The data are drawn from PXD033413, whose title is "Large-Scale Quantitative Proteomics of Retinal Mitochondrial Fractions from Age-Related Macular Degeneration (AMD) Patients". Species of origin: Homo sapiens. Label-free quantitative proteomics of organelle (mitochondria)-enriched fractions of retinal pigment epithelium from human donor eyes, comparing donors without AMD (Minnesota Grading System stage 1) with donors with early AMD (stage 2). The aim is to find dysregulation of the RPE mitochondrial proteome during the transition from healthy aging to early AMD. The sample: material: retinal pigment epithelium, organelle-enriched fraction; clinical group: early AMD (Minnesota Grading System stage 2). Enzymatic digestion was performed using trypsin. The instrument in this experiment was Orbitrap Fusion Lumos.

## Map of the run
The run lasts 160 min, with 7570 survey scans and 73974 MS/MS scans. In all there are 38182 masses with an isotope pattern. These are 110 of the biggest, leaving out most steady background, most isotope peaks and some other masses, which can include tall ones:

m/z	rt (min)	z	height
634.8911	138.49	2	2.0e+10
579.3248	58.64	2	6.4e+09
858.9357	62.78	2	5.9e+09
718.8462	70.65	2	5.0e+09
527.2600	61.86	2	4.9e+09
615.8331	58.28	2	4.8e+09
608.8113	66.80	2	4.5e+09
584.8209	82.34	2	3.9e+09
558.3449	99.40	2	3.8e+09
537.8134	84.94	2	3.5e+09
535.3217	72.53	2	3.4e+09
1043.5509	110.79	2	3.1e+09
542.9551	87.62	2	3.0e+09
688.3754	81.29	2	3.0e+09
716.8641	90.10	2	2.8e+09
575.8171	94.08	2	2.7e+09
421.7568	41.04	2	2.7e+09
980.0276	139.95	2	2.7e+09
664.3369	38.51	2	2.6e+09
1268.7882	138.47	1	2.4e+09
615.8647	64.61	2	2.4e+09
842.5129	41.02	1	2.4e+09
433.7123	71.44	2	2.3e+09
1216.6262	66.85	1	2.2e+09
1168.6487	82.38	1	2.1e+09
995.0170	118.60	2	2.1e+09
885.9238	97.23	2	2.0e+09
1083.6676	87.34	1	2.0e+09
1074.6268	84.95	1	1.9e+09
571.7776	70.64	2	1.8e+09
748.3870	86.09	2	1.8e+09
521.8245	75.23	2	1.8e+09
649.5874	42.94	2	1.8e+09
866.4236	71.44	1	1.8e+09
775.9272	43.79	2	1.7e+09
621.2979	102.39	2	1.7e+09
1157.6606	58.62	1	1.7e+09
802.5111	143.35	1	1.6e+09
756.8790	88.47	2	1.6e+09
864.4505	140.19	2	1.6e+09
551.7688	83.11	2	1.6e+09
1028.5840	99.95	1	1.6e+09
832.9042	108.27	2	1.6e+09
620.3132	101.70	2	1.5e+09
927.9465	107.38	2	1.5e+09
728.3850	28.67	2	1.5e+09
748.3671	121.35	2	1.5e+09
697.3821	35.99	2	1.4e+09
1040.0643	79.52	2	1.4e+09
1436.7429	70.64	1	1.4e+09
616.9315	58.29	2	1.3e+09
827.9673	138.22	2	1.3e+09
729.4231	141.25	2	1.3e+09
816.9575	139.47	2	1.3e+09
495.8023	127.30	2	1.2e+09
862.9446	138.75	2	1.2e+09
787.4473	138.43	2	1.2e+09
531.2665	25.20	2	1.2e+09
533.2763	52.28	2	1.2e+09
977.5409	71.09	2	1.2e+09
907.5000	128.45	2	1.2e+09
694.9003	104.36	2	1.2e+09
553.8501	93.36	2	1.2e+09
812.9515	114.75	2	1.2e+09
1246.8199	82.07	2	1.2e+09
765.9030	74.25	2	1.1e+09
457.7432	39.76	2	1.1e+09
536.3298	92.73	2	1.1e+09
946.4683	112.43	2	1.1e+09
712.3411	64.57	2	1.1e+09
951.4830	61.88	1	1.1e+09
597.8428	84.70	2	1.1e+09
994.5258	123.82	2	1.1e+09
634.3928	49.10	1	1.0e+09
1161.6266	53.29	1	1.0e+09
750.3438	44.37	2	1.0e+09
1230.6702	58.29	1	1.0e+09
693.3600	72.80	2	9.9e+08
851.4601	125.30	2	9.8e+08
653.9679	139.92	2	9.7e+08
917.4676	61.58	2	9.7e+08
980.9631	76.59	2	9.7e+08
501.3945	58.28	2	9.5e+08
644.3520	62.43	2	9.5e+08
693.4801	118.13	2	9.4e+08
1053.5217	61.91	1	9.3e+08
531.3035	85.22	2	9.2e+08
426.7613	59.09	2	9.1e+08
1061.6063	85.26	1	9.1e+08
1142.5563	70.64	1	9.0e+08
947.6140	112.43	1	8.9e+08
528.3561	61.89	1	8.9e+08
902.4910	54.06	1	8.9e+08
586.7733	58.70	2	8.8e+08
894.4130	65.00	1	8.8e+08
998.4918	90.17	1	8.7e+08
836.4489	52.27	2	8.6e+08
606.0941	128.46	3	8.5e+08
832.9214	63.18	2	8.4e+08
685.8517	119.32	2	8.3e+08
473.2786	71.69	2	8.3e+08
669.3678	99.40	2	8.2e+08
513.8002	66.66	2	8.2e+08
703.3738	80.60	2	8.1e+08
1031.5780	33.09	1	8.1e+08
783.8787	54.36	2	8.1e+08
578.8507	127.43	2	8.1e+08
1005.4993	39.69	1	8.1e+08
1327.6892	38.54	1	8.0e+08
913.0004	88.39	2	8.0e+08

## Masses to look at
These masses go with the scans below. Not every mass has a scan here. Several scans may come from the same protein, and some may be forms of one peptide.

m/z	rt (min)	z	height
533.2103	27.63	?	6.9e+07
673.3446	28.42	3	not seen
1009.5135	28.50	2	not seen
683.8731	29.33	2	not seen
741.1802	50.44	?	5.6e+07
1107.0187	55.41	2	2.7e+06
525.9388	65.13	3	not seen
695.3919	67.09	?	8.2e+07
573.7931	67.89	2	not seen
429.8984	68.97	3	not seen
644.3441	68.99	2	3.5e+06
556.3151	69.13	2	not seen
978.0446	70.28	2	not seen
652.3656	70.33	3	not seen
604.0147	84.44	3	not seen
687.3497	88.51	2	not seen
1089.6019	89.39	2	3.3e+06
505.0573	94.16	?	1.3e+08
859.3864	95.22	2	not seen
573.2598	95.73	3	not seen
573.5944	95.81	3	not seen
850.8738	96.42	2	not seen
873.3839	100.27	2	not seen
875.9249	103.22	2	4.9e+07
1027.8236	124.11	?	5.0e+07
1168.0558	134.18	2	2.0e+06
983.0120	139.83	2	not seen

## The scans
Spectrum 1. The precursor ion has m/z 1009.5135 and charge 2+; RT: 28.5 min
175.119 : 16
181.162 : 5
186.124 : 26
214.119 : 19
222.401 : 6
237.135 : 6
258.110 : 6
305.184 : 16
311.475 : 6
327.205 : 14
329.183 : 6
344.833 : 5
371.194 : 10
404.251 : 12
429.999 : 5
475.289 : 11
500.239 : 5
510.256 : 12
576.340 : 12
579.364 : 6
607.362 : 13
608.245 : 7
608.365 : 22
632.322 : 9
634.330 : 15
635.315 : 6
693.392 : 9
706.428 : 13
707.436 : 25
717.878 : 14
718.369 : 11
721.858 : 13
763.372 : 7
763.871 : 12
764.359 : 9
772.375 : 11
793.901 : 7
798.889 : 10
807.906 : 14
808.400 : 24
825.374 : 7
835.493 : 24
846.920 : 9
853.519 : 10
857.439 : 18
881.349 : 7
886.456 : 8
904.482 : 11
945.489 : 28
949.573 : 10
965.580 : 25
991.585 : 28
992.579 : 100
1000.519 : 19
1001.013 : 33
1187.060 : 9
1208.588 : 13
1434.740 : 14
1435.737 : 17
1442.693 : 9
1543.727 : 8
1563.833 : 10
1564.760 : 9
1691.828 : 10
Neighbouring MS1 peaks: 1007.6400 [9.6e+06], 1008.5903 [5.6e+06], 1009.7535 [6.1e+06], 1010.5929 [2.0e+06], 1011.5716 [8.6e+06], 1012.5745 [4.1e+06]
Annotation: 305.184 y(3), 404.251 y(4), 475.289 y(5), 576.340 y(6), 1434.740 y(14), 717.878 y(14)++, 1691.828 y(16), 214.119 b(2), 327.205 b(3), 1208.588 b(11), 1442.693 b(13), 721.858 b(13)++, 1543.727 b(14), 772.375 b(14)++, 807.906 b(15)++, 857.439 b(16)++, 763.372 b(14)-H2O++, 763.871 b(14)-NH3++, 798.889 b(15)-H2O++, 186.124 a(2), 1000.519 prec-H2O++, 1001.013 prec-NH3++, 329.183 internal TAVG, 371.194 internal IQE, 808.400 b(15)++ iso1, 1435.737 y(14) iso1
Proposed peptide: NVIQEPRPC[+57.0215]GGPHTAVGTK
Chance of being right: 0.90
Could also be: none in contention

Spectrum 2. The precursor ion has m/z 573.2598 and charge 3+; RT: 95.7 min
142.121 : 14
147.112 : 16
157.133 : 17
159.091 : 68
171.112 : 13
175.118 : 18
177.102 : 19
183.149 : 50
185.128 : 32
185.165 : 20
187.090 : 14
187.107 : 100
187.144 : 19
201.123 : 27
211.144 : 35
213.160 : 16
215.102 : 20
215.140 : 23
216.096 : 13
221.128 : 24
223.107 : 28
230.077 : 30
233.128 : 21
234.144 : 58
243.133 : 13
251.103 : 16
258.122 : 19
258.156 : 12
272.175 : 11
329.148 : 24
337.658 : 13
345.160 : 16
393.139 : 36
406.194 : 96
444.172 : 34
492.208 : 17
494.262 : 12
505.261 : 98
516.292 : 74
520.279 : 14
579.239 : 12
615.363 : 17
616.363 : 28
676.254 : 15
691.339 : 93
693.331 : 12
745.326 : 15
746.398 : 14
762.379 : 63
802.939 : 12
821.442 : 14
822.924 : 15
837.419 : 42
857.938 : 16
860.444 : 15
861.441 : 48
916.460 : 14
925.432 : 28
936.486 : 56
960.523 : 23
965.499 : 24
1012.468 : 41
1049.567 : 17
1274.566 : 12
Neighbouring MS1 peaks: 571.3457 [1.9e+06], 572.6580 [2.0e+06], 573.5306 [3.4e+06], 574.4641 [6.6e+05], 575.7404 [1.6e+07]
Annotation: 147.112 y(1), 234.144 y(2), 406.194 y(4), 505.261 y(5), 691.339 y(6), 762.379 y(7), 925.432 y(8), 1012.468 y(9), 215.102 b(2), 329.148 b(3), 444.172 b(4), 337.658 y(6)-NH3++, 187.107 a(2), 223.107 internal SY-CO, 230.077 internal ND, 251.103 internal SY, 258.122 internal AW, 393.139 internal NDY, 492.208 internal VNDY, 159.091 Imm-W
Proposed peptide: DVNDYVSYAWVGDSK
Chance of being right: 0.99
Could also be: none in contention

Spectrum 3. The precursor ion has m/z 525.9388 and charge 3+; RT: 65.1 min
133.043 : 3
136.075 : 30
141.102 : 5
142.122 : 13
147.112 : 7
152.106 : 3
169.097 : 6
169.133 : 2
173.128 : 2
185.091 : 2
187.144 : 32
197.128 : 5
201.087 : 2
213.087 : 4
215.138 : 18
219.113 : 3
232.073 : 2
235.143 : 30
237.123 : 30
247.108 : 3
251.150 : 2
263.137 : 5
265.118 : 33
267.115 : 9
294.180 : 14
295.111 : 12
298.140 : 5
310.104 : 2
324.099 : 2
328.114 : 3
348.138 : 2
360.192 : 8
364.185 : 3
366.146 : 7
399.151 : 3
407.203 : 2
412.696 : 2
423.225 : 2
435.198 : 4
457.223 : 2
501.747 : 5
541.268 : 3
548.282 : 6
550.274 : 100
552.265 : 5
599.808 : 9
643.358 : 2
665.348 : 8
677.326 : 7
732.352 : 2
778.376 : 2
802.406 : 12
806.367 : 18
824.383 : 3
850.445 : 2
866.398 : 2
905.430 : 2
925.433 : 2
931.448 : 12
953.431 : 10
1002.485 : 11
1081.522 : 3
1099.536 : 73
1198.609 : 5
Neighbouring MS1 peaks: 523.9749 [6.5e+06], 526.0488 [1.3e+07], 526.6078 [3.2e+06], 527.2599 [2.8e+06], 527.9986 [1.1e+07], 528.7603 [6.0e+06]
Annotation: 147.112 y(1), 294.180 y(2), 423.225 y(3), 552.265 y(4), 665.348 y(5), 802.406 y(6), 931.448 y(7), 1002.485 y(8), 501.747 y(8)++, 1099.536 y(9), 550.274 y(9)++, 1198.609 y(10), 599.808 y(10)++, 215.138 b(2), 457.223 y(7)-H2O++, 1081.522 y(9)-H2O, 541.268 y(9)-H2O++, 197.128 b(2)-H2O, 360.192 b(3)-H2O, 187.144 a(2), 141.102 internal PA-CO, 169.097 internal PA, 201.087 internal AE, 235.143 internal YV-CO, 237.123 internal TY-CO, 247.108 internal TY-H2O, 251.150 internal HL, 263.137 internal YV, 265.118 internal TY, 298.140 internal PAE, 364.185 internal TYV, 435.198 internal PAEH, 548.282 internal PAEHL, 677.326 internal PAEHLE, 136.075 Imm-Y
Proposed peptide: ITYVPAEHLEEFK
Chance of being right: 0.99
Could also be: none in contention

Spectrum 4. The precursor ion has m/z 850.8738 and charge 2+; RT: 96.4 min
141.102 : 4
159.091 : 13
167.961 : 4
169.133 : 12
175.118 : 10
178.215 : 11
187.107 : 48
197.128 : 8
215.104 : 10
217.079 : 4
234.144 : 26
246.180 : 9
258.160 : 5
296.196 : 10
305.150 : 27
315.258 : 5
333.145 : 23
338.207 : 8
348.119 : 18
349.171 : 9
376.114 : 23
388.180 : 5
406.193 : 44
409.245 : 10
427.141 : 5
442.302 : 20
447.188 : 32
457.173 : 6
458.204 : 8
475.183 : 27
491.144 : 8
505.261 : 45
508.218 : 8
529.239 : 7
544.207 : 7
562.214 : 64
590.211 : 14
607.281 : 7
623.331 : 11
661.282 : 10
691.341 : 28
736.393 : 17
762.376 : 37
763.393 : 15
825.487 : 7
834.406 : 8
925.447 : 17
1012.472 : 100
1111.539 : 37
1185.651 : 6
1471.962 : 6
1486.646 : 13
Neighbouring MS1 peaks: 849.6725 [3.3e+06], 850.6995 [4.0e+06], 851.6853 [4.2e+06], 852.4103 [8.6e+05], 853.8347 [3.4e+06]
Against scan 2, this peptide measures about 17.02 Da lighter. The peaks in common include scan 2's b(2), y(2), y(4), y(5), y(6), y(7), y(8) and y(9). Moved by the same mass: scan 2's b(4) to 427.141.
Annotation: 234.144 y(2), 349.171 y(3), 406.193 y(4), 505.261 y(5), 691.341 y(6), 762.376 y(7), 925.447 y(8), 1012.472 y(9), 1111.539 y(10), 1486.646 y(13), 215.104 b(2), 427.141 b(4), 590.211 b(5), 388.180 y(4)-H2O, 187.107 a(2), 562.214 a(5), 376.114 internal N[-17.0265]DY, 458.204 internal WVGD, 475.183 internal VN[-17.0265]DY, 508.218 internal SYAW, 159.091 Imm-W
Proposed peptide: DVN[-17.0265]DYVSYAWVGDSK
Chance of being right: 0.70
Could also be: something else - 0.30

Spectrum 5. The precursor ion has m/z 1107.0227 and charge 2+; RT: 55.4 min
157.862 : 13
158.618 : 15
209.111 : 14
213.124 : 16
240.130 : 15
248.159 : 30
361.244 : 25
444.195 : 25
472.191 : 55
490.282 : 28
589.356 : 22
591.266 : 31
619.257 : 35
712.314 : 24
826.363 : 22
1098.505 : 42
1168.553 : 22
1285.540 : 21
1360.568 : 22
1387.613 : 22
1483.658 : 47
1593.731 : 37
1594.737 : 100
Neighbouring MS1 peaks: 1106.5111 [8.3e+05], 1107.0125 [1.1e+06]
Annotation: 248.159 y(2), 361.244 y(3), 490.282 y(4), 589.356 y(5), 1168.553 y(10), 1483.658 y(13), 1593.731 y(14)-H2O, 1594.737 y(14)-NH3, 1098.505 prec-NH3++
Proposed peptide: VDASTQKGEESETFDVELTK
Chance of being right: 0.90
Could also be: none in contention

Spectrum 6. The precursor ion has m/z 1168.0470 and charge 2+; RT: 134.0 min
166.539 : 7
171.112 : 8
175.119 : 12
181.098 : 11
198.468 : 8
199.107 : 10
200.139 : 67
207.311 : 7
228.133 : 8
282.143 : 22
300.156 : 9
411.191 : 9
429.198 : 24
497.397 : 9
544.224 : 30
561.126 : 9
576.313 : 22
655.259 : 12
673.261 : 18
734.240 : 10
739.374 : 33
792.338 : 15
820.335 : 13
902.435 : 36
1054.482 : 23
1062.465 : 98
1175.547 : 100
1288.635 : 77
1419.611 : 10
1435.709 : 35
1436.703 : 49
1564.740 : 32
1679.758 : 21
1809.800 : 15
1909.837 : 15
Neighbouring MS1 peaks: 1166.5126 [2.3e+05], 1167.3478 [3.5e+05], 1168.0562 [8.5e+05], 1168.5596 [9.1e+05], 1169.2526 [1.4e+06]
Annotation: 175.119 y(1), 576.313 y(5), 739.374 y(6), 902.435 y(7), 1062.465 y(8), 1175.547 y(9), 1288.635 y(10), 1435.709 y(11), 1564.740 y(12), 1679.758 y(13), 1909.837 y(15), 1054.482 y(17)++, 228.133 b(2), 200.139 a(2), 171.112 internal PT-CO, 181.098 internal PT-H2O, 199.107 internal PT, 282.143 internal PTT-H2O, 300.156 internal PTT, 429.198 internal PTTE, 544.224 internal PTTED, 1436.703 y(11) iso1
Proposed peptide: NIPTTEDEFLLC[+57.0215]YYSNSLR
Chance of being right: 0.99
Could also be: none in contention

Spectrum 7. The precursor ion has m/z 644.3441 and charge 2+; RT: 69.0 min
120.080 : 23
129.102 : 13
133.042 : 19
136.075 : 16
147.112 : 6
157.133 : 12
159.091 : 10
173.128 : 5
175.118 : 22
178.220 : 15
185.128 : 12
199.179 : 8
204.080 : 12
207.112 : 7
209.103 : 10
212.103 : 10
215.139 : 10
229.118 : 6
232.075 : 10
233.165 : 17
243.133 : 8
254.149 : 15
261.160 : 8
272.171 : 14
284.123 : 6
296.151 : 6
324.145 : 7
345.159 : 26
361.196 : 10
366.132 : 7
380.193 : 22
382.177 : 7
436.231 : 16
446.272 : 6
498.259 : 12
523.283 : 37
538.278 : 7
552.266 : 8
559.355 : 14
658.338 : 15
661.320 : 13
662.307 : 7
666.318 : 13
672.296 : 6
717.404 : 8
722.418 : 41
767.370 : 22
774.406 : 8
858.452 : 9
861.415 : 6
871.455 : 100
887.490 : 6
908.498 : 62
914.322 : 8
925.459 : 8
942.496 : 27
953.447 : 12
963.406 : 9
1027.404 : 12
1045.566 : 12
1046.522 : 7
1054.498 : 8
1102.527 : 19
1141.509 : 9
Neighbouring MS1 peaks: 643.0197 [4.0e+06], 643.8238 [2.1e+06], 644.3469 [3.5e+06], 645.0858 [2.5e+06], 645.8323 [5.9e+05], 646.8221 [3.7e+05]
Annotation: 175.118 y(1), 446.272 y(4), 559.355 y(5), 722.418 y(6), 908.498 y(7), 1045.566 y(8), 523.283 y(8)++, 243.133 b(2), 380.193 b(3), 925.459 b(7)-H2O, 215.139 a(2), 136.075 Imm-Y, 159.091 Imm-W
Proposed peptide: LEHWYITGLR
Chance of being right: 0.99
Could also be: none in contention

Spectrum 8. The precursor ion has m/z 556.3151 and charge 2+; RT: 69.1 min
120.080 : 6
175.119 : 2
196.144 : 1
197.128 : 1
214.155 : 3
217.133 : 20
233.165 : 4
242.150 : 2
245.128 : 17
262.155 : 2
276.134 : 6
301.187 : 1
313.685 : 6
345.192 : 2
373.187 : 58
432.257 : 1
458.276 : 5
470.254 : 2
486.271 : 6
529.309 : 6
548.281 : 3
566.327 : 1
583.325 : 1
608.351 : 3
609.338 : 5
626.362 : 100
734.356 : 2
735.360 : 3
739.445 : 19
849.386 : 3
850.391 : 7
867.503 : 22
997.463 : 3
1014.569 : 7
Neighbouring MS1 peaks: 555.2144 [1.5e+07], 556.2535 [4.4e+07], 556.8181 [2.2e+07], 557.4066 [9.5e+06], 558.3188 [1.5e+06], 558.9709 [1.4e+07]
Annotation: 175.119 y(1), 432.257 y(4), 529.309 y(5), 626.362 y(6), 313.685 y(6)++, 739.445 y(7), 867.503 y(8), 1014.569 y(9), 245.128 b(2), 373.187 b(3), 486.271 b(4), 583.325 b(5), 608.351 y(6)-H2O, 609.338 y(6)-NH3, 217.133 a(2), 345.192 a(3), 458.276 a(4), 214.155 internal QI-CO, 242.150 internal QI, 276.134 internal FQ, 120.080 Imm-F
Proposed peptide: PFQIPPGSLR
Chance of being right: 0.99
Could also be: none in contention

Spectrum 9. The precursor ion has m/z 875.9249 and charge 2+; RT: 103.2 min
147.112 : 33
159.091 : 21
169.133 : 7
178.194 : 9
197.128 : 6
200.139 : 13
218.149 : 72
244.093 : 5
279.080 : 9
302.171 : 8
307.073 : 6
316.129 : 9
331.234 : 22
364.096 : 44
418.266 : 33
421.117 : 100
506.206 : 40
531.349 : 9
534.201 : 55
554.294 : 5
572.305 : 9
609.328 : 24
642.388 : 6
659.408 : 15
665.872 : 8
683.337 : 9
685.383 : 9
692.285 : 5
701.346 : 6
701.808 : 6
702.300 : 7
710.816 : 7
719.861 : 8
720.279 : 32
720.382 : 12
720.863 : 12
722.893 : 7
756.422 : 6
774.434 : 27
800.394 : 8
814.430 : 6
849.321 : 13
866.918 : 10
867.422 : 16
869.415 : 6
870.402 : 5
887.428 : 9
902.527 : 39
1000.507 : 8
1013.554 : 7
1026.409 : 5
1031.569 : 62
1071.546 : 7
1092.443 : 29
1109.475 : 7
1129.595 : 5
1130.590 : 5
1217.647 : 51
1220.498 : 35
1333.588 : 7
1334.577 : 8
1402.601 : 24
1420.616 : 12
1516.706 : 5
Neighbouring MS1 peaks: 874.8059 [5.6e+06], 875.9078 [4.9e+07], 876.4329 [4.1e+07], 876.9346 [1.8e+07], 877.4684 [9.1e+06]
Annotation: 147.112 y(1), 218.149 y(2), 331.234 y(3), 418.266 y(4), 531.349 y(5), 659.408 y(6), 774.434 y(7), 902.527 y(8), 1031.569 y(9), 1217.647 y(10), 609.328 y(10)++, 665.872 y(11)++, 722.893 y(13)++, 307.073 b(2), 364.096 b(3), 421.117 b(4), 534.201 b(5), 720.279 b(6), 849.321 b(7), 1092.443 b(9), 1220.498 b(10), 1333.588 b(11), 1420.616 b(12), 710.816 b(12)++, 200.139 y(2)-H2O, 642.388 y(6)-NH3, 756.422 y(7)-H2O, 1013.554 y(9)-H2O, 685.383 y(12)-H2O++, 1402.601 b(12)-H2O, 701.808 b(12)-H2O++, 702.300 b(12)-NH3++, 279.080 a(2), 506.206 a(5), 692.285 a(6), 866.918 prec-H2O++, 244.093 internal DQ, 316.129 internal WE, 159.091 Imm-W, 867.422 prec-H2O++ iso1
Proposed peptide: C[+39.9949]YGGLWEKDQLSIAK
Chance of being right: 0.75
Could also be: something else - 0.25

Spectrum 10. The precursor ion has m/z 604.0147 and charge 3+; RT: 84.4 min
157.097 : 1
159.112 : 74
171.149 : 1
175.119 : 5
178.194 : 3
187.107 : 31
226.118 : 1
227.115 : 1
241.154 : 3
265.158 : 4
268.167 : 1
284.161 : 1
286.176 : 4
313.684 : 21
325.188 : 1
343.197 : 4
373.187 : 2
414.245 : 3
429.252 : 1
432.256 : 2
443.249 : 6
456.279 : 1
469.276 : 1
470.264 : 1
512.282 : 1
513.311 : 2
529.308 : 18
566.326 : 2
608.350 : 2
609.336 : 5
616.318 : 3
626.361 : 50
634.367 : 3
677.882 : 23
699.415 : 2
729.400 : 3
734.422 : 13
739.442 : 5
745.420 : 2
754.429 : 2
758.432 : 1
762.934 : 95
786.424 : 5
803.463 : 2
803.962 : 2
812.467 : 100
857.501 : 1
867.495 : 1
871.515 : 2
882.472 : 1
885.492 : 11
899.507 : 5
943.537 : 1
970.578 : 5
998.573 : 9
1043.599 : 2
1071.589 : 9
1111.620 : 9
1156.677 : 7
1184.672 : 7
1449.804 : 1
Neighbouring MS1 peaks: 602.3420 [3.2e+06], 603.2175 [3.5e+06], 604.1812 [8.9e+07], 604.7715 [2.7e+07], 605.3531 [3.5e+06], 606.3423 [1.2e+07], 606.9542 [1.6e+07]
Relative to scan 8, the neutral mass is about 698.41 Da heavier. Recurring here: scan 8's y(1), y(4), y(5), y(6), y(6)++, y(7) and y(8). Shifted by that mass: that scan's b(2) to 943.537 (b(9) here), b(3) to 1071.589 (b(10) here), b(4) to 1184.672 (b(11) here).
Annotation: 175.119 y(1), 432.256 y(4), 529.308 y(5), 265.158 y(5)++, 626.361 y(6), 313.684 y(6)++, 739.442 y(7), 867.495 y(8), 1111.620 y(10), 634.367 y(11)++, 677.882 y(12)++, 734.422 y(13)++, 762.934 y(14)++, 812.467 y(15)++, 187.107 b(2), 286.176 b(3), 343.197 b(4), 456.279 b(5), 699.415 b(7), 943.537 b(9), 1071.589 b(10), 1184.672 b(11), 414.245 y(4)-H2O, 512.282 y(5)-NH3, 608.350 y(6)-H2O, 609.336 y(6)-NH3, 754.429 y(14)-NH3++, 803.463 y(15)-H2O++, 803.962 y(15)-NH3++, 268.167 b(3)-H2O, 325.188 b(4)-H2O, 159.112 a(2), 1043.599 a(10), 1156.677 a(11), 157.097 internal VG, 373.187 internal PFQ
Proposed peptide: SVVGISRPFQIPPGSLR
Chance of being right: 0.99
Could also be: none in contention

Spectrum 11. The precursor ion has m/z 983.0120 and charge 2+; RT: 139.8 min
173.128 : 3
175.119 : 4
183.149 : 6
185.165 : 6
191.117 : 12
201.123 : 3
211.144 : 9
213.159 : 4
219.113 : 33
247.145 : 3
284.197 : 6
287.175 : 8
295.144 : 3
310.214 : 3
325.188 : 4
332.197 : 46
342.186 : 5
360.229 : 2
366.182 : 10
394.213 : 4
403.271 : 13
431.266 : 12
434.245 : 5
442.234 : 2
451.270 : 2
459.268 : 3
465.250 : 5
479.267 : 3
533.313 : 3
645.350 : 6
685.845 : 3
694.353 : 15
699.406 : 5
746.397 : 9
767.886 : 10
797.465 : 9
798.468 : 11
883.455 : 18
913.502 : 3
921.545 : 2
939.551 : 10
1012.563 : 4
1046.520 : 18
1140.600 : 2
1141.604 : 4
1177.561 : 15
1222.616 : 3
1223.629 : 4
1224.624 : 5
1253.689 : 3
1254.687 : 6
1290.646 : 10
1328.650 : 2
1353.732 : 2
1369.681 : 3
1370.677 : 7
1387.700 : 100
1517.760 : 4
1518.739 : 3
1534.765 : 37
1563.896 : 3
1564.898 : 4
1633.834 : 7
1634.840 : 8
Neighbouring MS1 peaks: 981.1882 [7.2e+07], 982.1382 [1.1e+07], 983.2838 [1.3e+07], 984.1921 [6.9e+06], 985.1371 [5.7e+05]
Annotation: 175.119 y(1), 459.268 y(4), 645.350 y(5), 746.397 y(6), 883.455 y(7), 1046.520 y(8), 1177.561 y(9), 1290.646 y(10), 1387.700 y(11), 694.353 y(11)++, 1534.765 y(12), 767.886 y(12)++, 1633.834 y(13), 219.113 b(2), 332.197 b(3), 431.266 b(4), 1369.681 y(11)-H2O, 1370.677 y(11)-NH3, 685.845 y(11)-NH3++, 191.117 a(2), 403.271 a(4), 183.149 internal PL-CO, 185.165 internal LV-CO, 211.144 internal PL, 213.159 internal LV, 247.145 internal VF, 284.197 internal ALV, 342.186 internal PLM, 360.229 internal LVF, 1634.840 y(13) iso1
Proposed peptide: FALVFPLMYHTWNGIR
Chance of being right: 0.99
Could also be: none in contention

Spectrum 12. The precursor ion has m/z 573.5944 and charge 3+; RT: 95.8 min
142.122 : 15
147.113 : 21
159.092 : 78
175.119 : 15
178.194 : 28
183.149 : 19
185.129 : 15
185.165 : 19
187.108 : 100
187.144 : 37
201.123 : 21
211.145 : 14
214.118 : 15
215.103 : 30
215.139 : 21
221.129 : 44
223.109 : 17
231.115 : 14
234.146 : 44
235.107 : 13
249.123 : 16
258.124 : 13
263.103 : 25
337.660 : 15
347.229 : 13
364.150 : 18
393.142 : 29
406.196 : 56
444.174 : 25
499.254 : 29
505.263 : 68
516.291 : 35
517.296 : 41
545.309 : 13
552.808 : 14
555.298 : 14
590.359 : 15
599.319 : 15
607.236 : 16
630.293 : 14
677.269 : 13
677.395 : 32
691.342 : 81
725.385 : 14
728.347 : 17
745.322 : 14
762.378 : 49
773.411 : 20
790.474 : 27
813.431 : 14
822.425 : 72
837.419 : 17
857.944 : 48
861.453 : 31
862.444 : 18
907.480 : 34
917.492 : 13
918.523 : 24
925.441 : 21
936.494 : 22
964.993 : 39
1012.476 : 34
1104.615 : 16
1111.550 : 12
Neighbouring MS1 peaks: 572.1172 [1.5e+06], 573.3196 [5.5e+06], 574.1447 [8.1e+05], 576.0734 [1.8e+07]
Annotation: 147.113 y(1), 234.146 y(2), 406.196 y(4), 505.263 y(5), 691.342 y(6), 762.378 y(7), 925.441 y(8), 1012.476 y(9), 1111.550 y(10), 215.103 b(2), 444.174 b(4), 607.236 b(5), 337.660 y(6)-NH3++, 187.108 a(2), 393.142 internal NDY, 159.092 Imm-W
Proposed peptide: DVNDYVSYAWVGDSK as its M+1 isotope
Chance of being right: 0.99
Could also be: none in contention

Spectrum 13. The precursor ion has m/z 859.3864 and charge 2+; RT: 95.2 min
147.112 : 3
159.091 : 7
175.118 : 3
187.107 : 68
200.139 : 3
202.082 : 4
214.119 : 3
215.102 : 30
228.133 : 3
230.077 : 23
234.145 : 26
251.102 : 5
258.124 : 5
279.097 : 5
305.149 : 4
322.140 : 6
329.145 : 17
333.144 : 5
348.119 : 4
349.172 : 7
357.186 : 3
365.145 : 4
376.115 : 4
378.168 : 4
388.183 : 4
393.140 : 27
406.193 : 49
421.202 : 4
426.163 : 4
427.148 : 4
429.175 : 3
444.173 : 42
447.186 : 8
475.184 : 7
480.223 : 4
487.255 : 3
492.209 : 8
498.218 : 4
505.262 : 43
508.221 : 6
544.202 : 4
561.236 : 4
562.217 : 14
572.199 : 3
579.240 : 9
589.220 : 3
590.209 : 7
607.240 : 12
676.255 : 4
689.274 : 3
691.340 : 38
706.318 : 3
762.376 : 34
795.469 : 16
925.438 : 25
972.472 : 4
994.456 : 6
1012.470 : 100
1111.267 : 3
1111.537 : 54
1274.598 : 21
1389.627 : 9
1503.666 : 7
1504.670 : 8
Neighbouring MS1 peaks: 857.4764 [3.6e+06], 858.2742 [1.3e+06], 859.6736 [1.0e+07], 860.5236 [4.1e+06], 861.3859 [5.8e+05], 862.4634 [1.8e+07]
Same neutral mass as scan 2, at another charge. Recurring here: scan 2's y(1), y(2), y(4), y(5), y(6), y(7), y(8) and y(9).
Annotation: 147.112 y(1), 234.145 y(2), 349.172 y(3), 406.193 y(4), 505.262 y(5), 691.340 y(6), 762.376 y(7), 925.438 y(8), 1012.470 y(9), 1111.537 y(10), 1274.598 y(11), 1389.627 y(12), 1503.666 y(13), 215.102 b(2), 329.145 b(3), 444.173 b(4), 607.240 b(5), 388.183 y(4)-H2O, 487.255 y(5)-H2O, 994.456 y(9)-H2O, 426.163 b(4)-H2O, 427.148 b(4)-NH3, 589.220 b(5)-H2O, 590.209 b(5)-NH3, 689.274 b(6)-NH3, 187.107 a(2), 579.240 a(5), 202.082 internal ND-CO, 214.119 internal VN, 230.077 internal ND, 251.102 internal SY, 258.124 internal AW, 279.097 internal DY, 322.140 internal SYA, 378.168 internal DYV, 393.140 internal NDY, 492.209 internal VNDY, 508.221 internal SYAW, 159.091 Imm-W, 1504.670 y(13) iso1
Proposed peptide: DVNDYVSYAWVGDSK
Chance of being right: 0.99
Could also be: none in contention

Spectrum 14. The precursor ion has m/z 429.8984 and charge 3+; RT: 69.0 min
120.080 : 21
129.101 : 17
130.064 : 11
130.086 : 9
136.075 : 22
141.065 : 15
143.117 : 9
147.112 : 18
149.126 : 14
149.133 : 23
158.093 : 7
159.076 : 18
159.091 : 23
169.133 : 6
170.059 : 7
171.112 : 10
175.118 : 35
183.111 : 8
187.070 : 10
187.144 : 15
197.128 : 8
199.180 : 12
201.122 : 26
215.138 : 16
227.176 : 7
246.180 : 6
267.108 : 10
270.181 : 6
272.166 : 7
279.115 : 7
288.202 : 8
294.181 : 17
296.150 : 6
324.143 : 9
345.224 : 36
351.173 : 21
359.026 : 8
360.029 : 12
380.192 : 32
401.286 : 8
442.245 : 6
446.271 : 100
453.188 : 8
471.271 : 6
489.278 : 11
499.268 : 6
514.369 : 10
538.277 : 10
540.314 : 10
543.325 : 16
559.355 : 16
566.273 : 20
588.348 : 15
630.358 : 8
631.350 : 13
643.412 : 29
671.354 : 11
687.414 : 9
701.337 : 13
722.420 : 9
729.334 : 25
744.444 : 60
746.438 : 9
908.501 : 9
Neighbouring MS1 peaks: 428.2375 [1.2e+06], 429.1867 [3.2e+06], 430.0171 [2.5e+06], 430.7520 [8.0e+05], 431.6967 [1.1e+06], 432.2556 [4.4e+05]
Same neutral mass as scan 7, in a different charge state and at about the same time. The peaks in common include scan 7's b(3), y(1), y(4), y(5), y(6) and y(7).
Annotation: 175.118 y(1), 288.202 y(2), 345.224 y(3), 446.271 y(4), 559.355 y(5), 722.420 y(6), 908.501 y(7), 380.192 b(3), 566.273 b(4), 729.334 b(5), 158.093 y(1)-NH3, 215.138 a(2), 538.277 a(4), 701.337 a(5), 453.188 internal EHW, 136.075 Imm-Y, 159.091 Imm-W
Proposed peptide: LEHWYITGLR
Chance of being right: 0.99
Could also be: none in contention
Apparently also in the isolation window: IGVVGWVK (2+), giving 147.112 y(1), 171.112 b(2), 246.180 y(2), 270.181 b(3), 489.278 y(4), 588.348 y(5), 687.414 y(6), 744.444 y(7)

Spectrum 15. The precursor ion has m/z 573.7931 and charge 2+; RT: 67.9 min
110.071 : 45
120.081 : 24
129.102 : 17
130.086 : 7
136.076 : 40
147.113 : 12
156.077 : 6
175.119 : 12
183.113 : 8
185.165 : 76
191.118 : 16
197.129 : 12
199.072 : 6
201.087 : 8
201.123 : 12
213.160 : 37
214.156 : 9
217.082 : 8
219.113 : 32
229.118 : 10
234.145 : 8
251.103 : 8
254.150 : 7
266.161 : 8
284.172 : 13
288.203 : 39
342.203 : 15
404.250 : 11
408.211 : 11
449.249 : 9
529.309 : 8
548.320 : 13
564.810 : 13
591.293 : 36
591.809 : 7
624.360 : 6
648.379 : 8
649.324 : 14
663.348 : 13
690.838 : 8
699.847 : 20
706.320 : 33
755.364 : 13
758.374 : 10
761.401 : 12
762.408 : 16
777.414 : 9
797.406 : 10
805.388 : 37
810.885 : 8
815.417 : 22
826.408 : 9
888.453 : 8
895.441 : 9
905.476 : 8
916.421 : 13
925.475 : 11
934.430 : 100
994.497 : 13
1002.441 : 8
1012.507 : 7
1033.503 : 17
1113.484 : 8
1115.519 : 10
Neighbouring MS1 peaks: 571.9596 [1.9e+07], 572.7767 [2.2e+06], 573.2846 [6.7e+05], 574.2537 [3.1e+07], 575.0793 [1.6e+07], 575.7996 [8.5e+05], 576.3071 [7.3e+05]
Annotation: 175.119 y(1), 288.203 y(2), 591.293 y(5), 706.320 y(6), 805.388 y(7), 934.430 y(8), 1033.503 y(9), 213.160 b(2), 342.203 b(3), 916.421 y(8)-H2O, 185.165 a(2)
Proposed peptide: IVEVDGMDLR
Chance of being right: 0.99
Could also be: none in contention

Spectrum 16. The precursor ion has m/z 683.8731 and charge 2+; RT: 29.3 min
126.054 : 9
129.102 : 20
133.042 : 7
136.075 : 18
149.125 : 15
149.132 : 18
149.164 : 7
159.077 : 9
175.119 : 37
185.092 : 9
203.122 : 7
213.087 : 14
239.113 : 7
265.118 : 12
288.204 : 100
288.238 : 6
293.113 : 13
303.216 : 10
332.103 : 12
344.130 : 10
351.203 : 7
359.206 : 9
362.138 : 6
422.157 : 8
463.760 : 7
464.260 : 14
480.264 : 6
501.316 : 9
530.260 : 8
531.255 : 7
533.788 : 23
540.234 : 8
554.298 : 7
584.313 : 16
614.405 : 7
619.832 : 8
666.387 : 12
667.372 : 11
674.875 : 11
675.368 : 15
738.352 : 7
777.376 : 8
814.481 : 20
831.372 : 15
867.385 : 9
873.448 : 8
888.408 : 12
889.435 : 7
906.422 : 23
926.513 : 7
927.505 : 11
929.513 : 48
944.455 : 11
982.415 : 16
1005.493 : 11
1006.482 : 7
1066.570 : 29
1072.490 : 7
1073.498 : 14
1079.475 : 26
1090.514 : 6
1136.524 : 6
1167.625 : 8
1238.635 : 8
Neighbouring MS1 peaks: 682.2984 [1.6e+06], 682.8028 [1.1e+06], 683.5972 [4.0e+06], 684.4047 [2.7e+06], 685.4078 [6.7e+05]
Annotation: 175.119 y(1), 288.204 y(2), 501.316 y(4), 614.405 y(5), 814.481 y(7), 929.513 y(8), 1066.570 y(9), 533.788 y(9)++, 1167.625 y(10), 584.313 y(10)++, 1238.635 y(11), 619.832 y(11)++, 674.875 prec-H2O++, 675.368 prec-NH3++
Proposed peptide: KATHDEAINVLR
Chance of being right: 0.99
Could also be: none in contention

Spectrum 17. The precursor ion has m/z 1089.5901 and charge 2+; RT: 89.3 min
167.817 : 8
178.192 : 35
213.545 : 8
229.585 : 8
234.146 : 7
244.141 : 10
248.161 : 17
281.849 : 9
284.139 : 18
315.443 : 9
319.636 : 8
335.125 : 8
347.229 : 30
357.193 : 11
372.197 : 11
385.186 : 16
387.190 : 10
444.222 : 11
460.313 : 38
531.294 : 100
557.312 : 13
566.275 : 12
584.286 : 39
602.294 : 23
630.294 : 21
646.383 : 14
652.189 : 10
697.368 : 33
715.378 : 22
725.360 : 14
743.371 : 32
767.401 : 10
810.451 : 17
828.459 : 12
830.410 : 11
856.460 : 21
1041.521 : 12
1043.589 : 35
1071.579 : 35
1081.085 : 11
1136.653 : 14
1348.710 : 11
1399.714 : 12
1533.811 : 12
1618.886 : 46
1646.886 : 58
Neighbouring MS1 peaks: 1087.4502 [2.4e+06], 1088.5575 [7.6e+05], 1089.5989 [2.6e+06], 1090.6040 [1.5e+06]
Annotation: 248.161 y(2), 531.294 y(4), 1041.521 y(9), 1399.714 y(13), 244.141 b(2), 372.197 b(3), 1136.653 b(11), 1533.811 b(15), 767.401 b(15)++, 1646.886 b(16), 1618.886 a(16), 385.186 internal PWT
Proposed peptide: SRQPPLVTGISPNEGIPWTK as its M+1 isotope
Chance of being right: 0.80
Could also be: something else - 0.20

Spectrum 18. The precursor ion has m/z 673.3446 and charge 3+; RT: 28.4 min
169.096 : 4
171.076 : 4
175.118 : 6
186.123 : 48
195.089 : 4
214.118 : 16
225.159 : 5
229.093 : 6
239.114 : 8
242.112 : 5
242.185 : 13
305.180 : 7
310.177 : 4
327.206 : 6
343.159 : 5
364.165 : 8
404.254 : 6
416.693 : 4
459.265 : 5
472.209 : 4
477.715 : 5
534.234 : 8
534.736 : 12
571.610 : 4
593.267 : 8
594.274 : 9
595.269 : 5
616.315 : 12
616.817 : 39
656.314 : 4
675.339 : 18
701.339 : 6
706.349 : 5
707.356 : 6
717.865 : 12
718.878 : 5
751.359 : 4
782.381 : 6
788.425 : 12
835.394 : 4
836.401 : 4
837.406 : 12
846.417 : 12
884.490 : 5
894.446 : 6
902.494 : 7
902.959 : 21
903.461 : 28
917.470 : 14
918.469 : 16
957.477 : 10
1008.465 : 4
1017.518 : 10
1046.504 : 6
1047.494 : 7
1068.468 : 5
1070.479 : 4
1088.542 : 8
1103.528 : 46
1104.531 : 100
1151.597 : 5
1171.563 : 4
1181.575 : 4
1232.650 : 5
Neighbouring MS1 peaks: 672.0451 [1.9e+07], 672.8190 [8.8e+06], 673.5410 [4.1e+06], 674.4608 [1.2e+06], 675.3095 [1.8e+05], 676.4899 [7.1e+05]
The same neutral mass as scan 1, in a different charge state and at about the same time. The peaks in common include scan 1's b(2), b(3), y(3), y(4) and y(14)++.
Annotation: 305.180 y(3), 404.254 y(4), 1181.575 y(12), 717.865 y(14)++, 782.381 y(15)++, 846.417 y(16)++, 902.959 y(17)++, 214.118 b(2), 327.206 b(3), 837.406 y(16)-H2O++, 894.446 y(17)-NH3++, 310.177 b(3)-NH3, 917.470 b(8)-NH3, 186.123 a(2), 903.461 y(17)++ iso1
Proposed peptide: NVIQEPRPC[+57.0215]GGPHTAVGTK
Chance of being right: 0.90
Could also be: none in contention

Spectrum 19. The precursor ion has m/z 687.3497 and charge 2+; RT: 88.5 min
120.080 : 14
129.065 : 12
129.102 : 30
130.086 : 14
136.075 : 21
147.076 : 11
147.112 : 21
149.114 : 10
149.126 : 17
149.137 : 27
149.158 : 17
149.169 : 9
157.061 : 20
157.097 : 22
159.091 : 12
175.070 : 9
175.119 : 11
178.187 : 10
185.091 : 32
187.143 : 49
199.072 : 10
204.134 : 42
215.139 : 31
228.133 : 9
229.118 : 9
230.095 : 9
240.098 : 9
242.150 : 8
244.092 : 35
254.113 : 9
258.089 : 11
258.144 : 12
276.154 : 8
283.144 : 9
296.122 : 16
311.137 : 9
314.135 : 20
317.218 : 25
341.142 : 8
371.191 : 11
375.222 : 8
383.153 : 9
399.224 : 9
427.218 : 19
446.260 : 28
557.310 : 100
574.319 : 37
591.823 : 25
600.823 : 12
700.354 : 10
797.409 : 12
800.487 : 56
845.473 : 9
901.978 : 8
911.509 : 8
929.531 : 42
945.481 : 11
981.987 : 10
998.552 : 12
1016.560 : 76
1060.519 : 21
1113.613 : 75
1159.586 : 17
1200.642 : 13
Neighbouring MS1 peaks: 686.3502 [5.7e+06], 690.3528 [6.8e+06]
Annotation: none
Proposed peptide: unknown

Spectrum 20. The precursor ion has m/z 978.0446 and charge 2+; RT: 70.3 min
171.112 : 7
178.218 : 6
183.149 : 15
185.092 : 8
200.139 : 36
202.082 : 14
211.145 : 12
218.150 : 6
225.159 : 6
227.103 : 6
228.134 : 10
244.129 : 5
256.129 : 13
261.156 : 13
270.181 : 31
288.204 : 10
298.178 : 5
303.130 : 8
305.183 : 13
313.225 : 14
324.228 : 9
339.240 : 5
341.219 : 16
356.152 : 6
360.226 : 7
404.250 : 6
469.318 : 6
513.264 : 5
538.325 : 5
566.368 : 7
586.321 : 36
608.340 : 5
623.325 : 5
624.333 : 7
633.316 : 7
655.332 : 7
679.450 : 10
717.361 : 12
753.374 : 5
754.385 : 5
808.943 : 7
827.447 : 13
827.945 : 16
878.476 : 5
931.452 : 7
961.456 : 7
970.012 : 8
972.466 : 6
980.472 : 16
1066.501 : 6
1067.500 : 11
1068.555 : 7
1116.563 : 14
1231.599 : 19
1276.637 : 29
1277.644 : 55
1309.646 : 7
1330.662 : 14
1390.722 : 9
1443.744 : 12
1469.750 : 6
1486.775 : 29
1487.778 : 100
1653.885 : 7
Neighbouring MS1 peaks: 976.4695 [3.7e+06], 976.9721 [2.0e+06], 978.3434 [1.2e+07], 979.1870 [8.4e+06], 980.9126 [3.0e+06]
Annotation: 218.150 y(2), 305.183 y(3), 404.250 y(4), 624.333 y(6), 753.374 y(7), 1066.501 y(10), 1276.637 y(12), 1486.775 y(14), 171.112 b(2), 270.181 b(3), 341.219 b(4), 469.318 b(5), 566.368 b(6), 679.450 b(7), 200.139 y(2)-H2O, 961.456 y(9)-H2O, 1469.750 y(14)-NH3, 313.225 a(4), 228.134 internal GVA, 298.178 internal PLS, 324.228 internal LPL, 339.240 internal KPL
Proposed peptide: IGVAKPLPLSPEEGYVSAK
Chance of being right: 0.99
Could also be: none in contention
Apparently also in the isolation window: SNTPILVDGKDVMPEVNK (2+), giving 202.082 b(2), 261.156 y(2), 303.130 b(3), 360.226 y(3), 513.264 b(5), 586.321 y(5), 717.361 y(6), 931.452 y(8), 1116.563 y(10), 1231.599 y(11), 1330.662 y(12), 1443.744 y(13), 1653.885 y(15)

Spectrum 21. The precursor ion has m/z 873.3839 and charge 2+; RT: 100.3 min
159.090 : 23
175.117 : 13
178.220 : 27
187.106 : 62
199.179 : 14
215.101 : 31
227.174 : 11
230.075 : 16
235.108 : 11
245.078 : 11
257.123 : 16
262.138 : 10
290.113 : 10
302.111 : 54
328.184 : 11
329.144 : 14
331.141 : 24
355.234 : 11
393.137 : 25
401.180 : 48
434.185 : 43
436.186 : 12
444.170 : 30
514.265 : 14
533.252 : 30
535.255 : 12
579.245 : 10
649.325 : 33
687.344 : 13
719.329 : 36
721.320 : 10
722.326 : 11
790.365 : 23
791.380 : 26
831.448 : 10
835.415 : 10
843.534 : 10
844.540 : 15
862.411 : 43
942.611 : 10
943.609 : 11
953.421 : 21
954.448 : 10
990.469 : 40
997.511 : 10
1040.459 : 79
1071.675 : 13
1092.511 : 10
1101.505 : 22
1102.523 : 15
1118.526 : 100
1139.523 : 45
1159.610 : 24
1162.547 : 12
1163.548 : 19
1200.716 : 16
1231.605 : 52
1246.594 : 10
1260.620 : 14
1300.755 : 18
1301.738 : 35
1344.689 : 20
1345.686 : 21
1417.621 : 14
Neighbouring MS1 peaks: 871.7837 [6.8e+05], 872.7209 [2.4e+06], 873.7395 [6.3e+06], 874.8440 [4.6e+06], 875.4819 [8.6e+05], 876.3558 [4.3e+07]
Relative to scan 13, the neutral mass is about 28.00 Da heavier. The peaks in common include that scan's b(2), b(3) and b(4). Shifted by that mass: that scan's y(2) to 262.138, y(4) to 434.185, y(5) to 533.252, y(6) to 719.329, y(7) to 790.365.
Annotation: 262.138 y(2), 434.185 y(4), 533.252 y(5), 719.329 y(6), 790.365 y(7), 953.421 y(8), 1040.459 y(9), 1139.523 y(10), 1417.621 y(12), 215.101 b(2), 329.144 b(3), 444.170 b(4), 187.106 a(2), 393.137 internal NDY, 159.090 Imm-W
Proposed peptide: DVNDYVSYAWVGDS[+27.9949]K
Chance of being right: 0.90
Could also be: none in contention

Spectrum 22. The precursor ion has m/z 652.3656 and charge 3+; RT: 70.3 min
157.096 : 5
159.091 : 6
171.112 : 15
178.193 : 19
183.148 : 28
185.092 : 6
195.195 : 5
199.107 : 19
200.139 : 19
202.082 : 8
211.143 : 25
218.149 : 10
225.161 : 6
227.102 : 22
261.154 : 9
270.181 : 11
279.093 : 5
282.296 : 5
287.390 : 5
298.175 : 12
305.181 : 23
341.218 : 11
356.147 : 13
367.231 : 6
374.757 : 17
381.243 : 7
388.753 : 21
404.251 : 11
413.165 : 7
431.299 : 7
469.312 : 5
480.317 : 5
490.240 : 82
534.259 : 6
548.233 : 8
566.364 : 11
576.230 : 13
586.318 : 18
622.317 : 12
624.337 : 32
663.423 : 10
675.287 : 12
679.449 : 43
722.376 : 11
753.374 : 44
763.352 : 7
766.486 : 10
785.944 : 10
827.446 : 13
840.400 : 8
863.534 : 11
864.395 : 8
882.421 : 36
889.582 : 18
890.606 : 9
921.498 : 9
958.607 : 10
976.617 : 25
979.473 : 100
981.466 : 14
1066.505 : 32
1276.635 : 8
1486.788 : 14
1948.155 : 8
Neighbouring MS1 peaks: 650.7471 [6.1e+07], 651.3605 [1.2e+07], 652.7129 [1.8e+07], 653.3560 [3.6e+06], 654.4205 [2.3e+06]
The same neutral mass as scan 20, in a different charge state and at about the same time. Recurring here: scan 20's y(2), y(3), y(4), y(6), y(7), y(10), y(12) and y(14).
Annotation: 218.149 y(2), 305.181 y(3), 404.251 y(4), 624.337 y(6), 753.374 y(7), 882.421 y(8), 979.473 y(9), 490.240 y(9)++, 1066.505 y(10), 1276.635 y(12), 1486.788 y(14), 921.498 y(18)++, 171.112 b(2), 270.181 b(3), 341.218 b(4), 469.312 b(5), 566.364 b(6), 679.449 b(7), 388.753 b(8)++, 889.582 b(9), 976.617 b(10), 200.139 y(2)-H2O, 864.395 y(8)-H2O, 958.607 b(10)-H2O, 157.096 internal GV, 183.148 internal PL-CO, 185.092 internal SP, 199.107 internal PE-CO, 211.143 internal PL, 227.102 internal PE, 298.175 internal PLS, 356.147 internal PEE, 413.165 internal PEEG, 576.230 internal PEEGY
Proposed peptide: IGVAKPLPLSPEEGYVSAK
Chance of being right: 0.99
Could also be: none in contention

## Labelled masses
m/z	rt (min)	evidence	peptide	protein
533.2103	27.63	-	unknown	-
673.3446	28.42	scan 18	NVIQEPRPC[+57.0215]GGPHTAVGTK	DOLPP1
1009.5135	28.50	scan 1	NVIQEPRPC[+57.0215]GGPHTAVGTK	DOLPP1
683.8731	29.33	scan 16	KATHDEAINVLR	MPDZ
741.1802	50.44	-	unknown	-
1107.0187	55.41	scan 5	VDASTQKGEESETFDVELTK	MPDZ
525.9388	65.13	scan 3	ITYVPAEHLEEFK	MPDZ
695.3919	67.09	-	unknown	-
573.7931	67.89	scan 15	IVEVDGMDLR	MPDZ
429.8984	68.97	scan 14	LEHWYITGLR	VPS13C
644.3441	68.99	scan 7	LEHWYITGLR	VPS13C
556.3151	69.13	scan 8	PFQIPPGSLR	INPP5K
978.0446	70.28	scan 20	IGVAKPLPLSPEEGYVSAK	MPDZ
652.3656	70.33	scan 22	IGVAKPLPLSPEEGYVSAK	MPDZ
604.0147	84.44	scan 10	SVVGISRPFQIPPGSLR	INPP5K
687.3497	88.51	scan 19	unknown	-
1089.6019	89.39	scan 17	SRQPPLVTGISPNEGIPWTK as its M+1 isotope (uncertain)	EXOC2, if the peptide is right
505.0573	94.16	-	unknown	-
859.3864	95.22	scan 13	DVNDYVSYAWVGDSK	INPP5K
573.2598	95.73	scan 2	DVNDYVSYAWVGDSK	INPP5K
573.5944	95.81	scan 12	DVNDYVSYAWVGDSK as its M+1 isotope	INPP5K
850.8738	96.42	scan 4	DVN[-17.0265]DYVSYAWVGDSK (uncertain)	INPP5K, if the peptide is right
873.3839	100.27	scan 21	DVNDYVSYAWVGDS[+27.9949]K	INPP5K
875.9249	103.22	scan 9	C[+39.9949]YGGLWEKDQLSIAK (uncertain)	INPP5K, if the peptide is right
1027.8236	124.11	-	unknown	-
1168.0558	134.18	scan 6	NIPTTEDEFLLC[+57.0215]YYSNSLR	INPP5K
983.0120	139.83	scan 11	FALVFPLMYHTWNGIR	SDHC

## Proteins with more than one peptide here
- Scans 2, 6, 8, 10, 12, 13 and 21: 4 peptides of Inositol polyphosphate 5-phosphatase K (INPP5K, Q9BT40). These scans cover residues 372-386 and 402-437 of its 448 residues. Scans 4 and 9 may belong here too.
- Scans 3, 5, 15, 16, 20 and 22: 5 peptides of Multiple PDZ domain protein (MPDZ, O75970). These scans cover residues 363-382, 781-799, 1086-1098, 1208-1217 and 1687-1698 of its 2070 residues.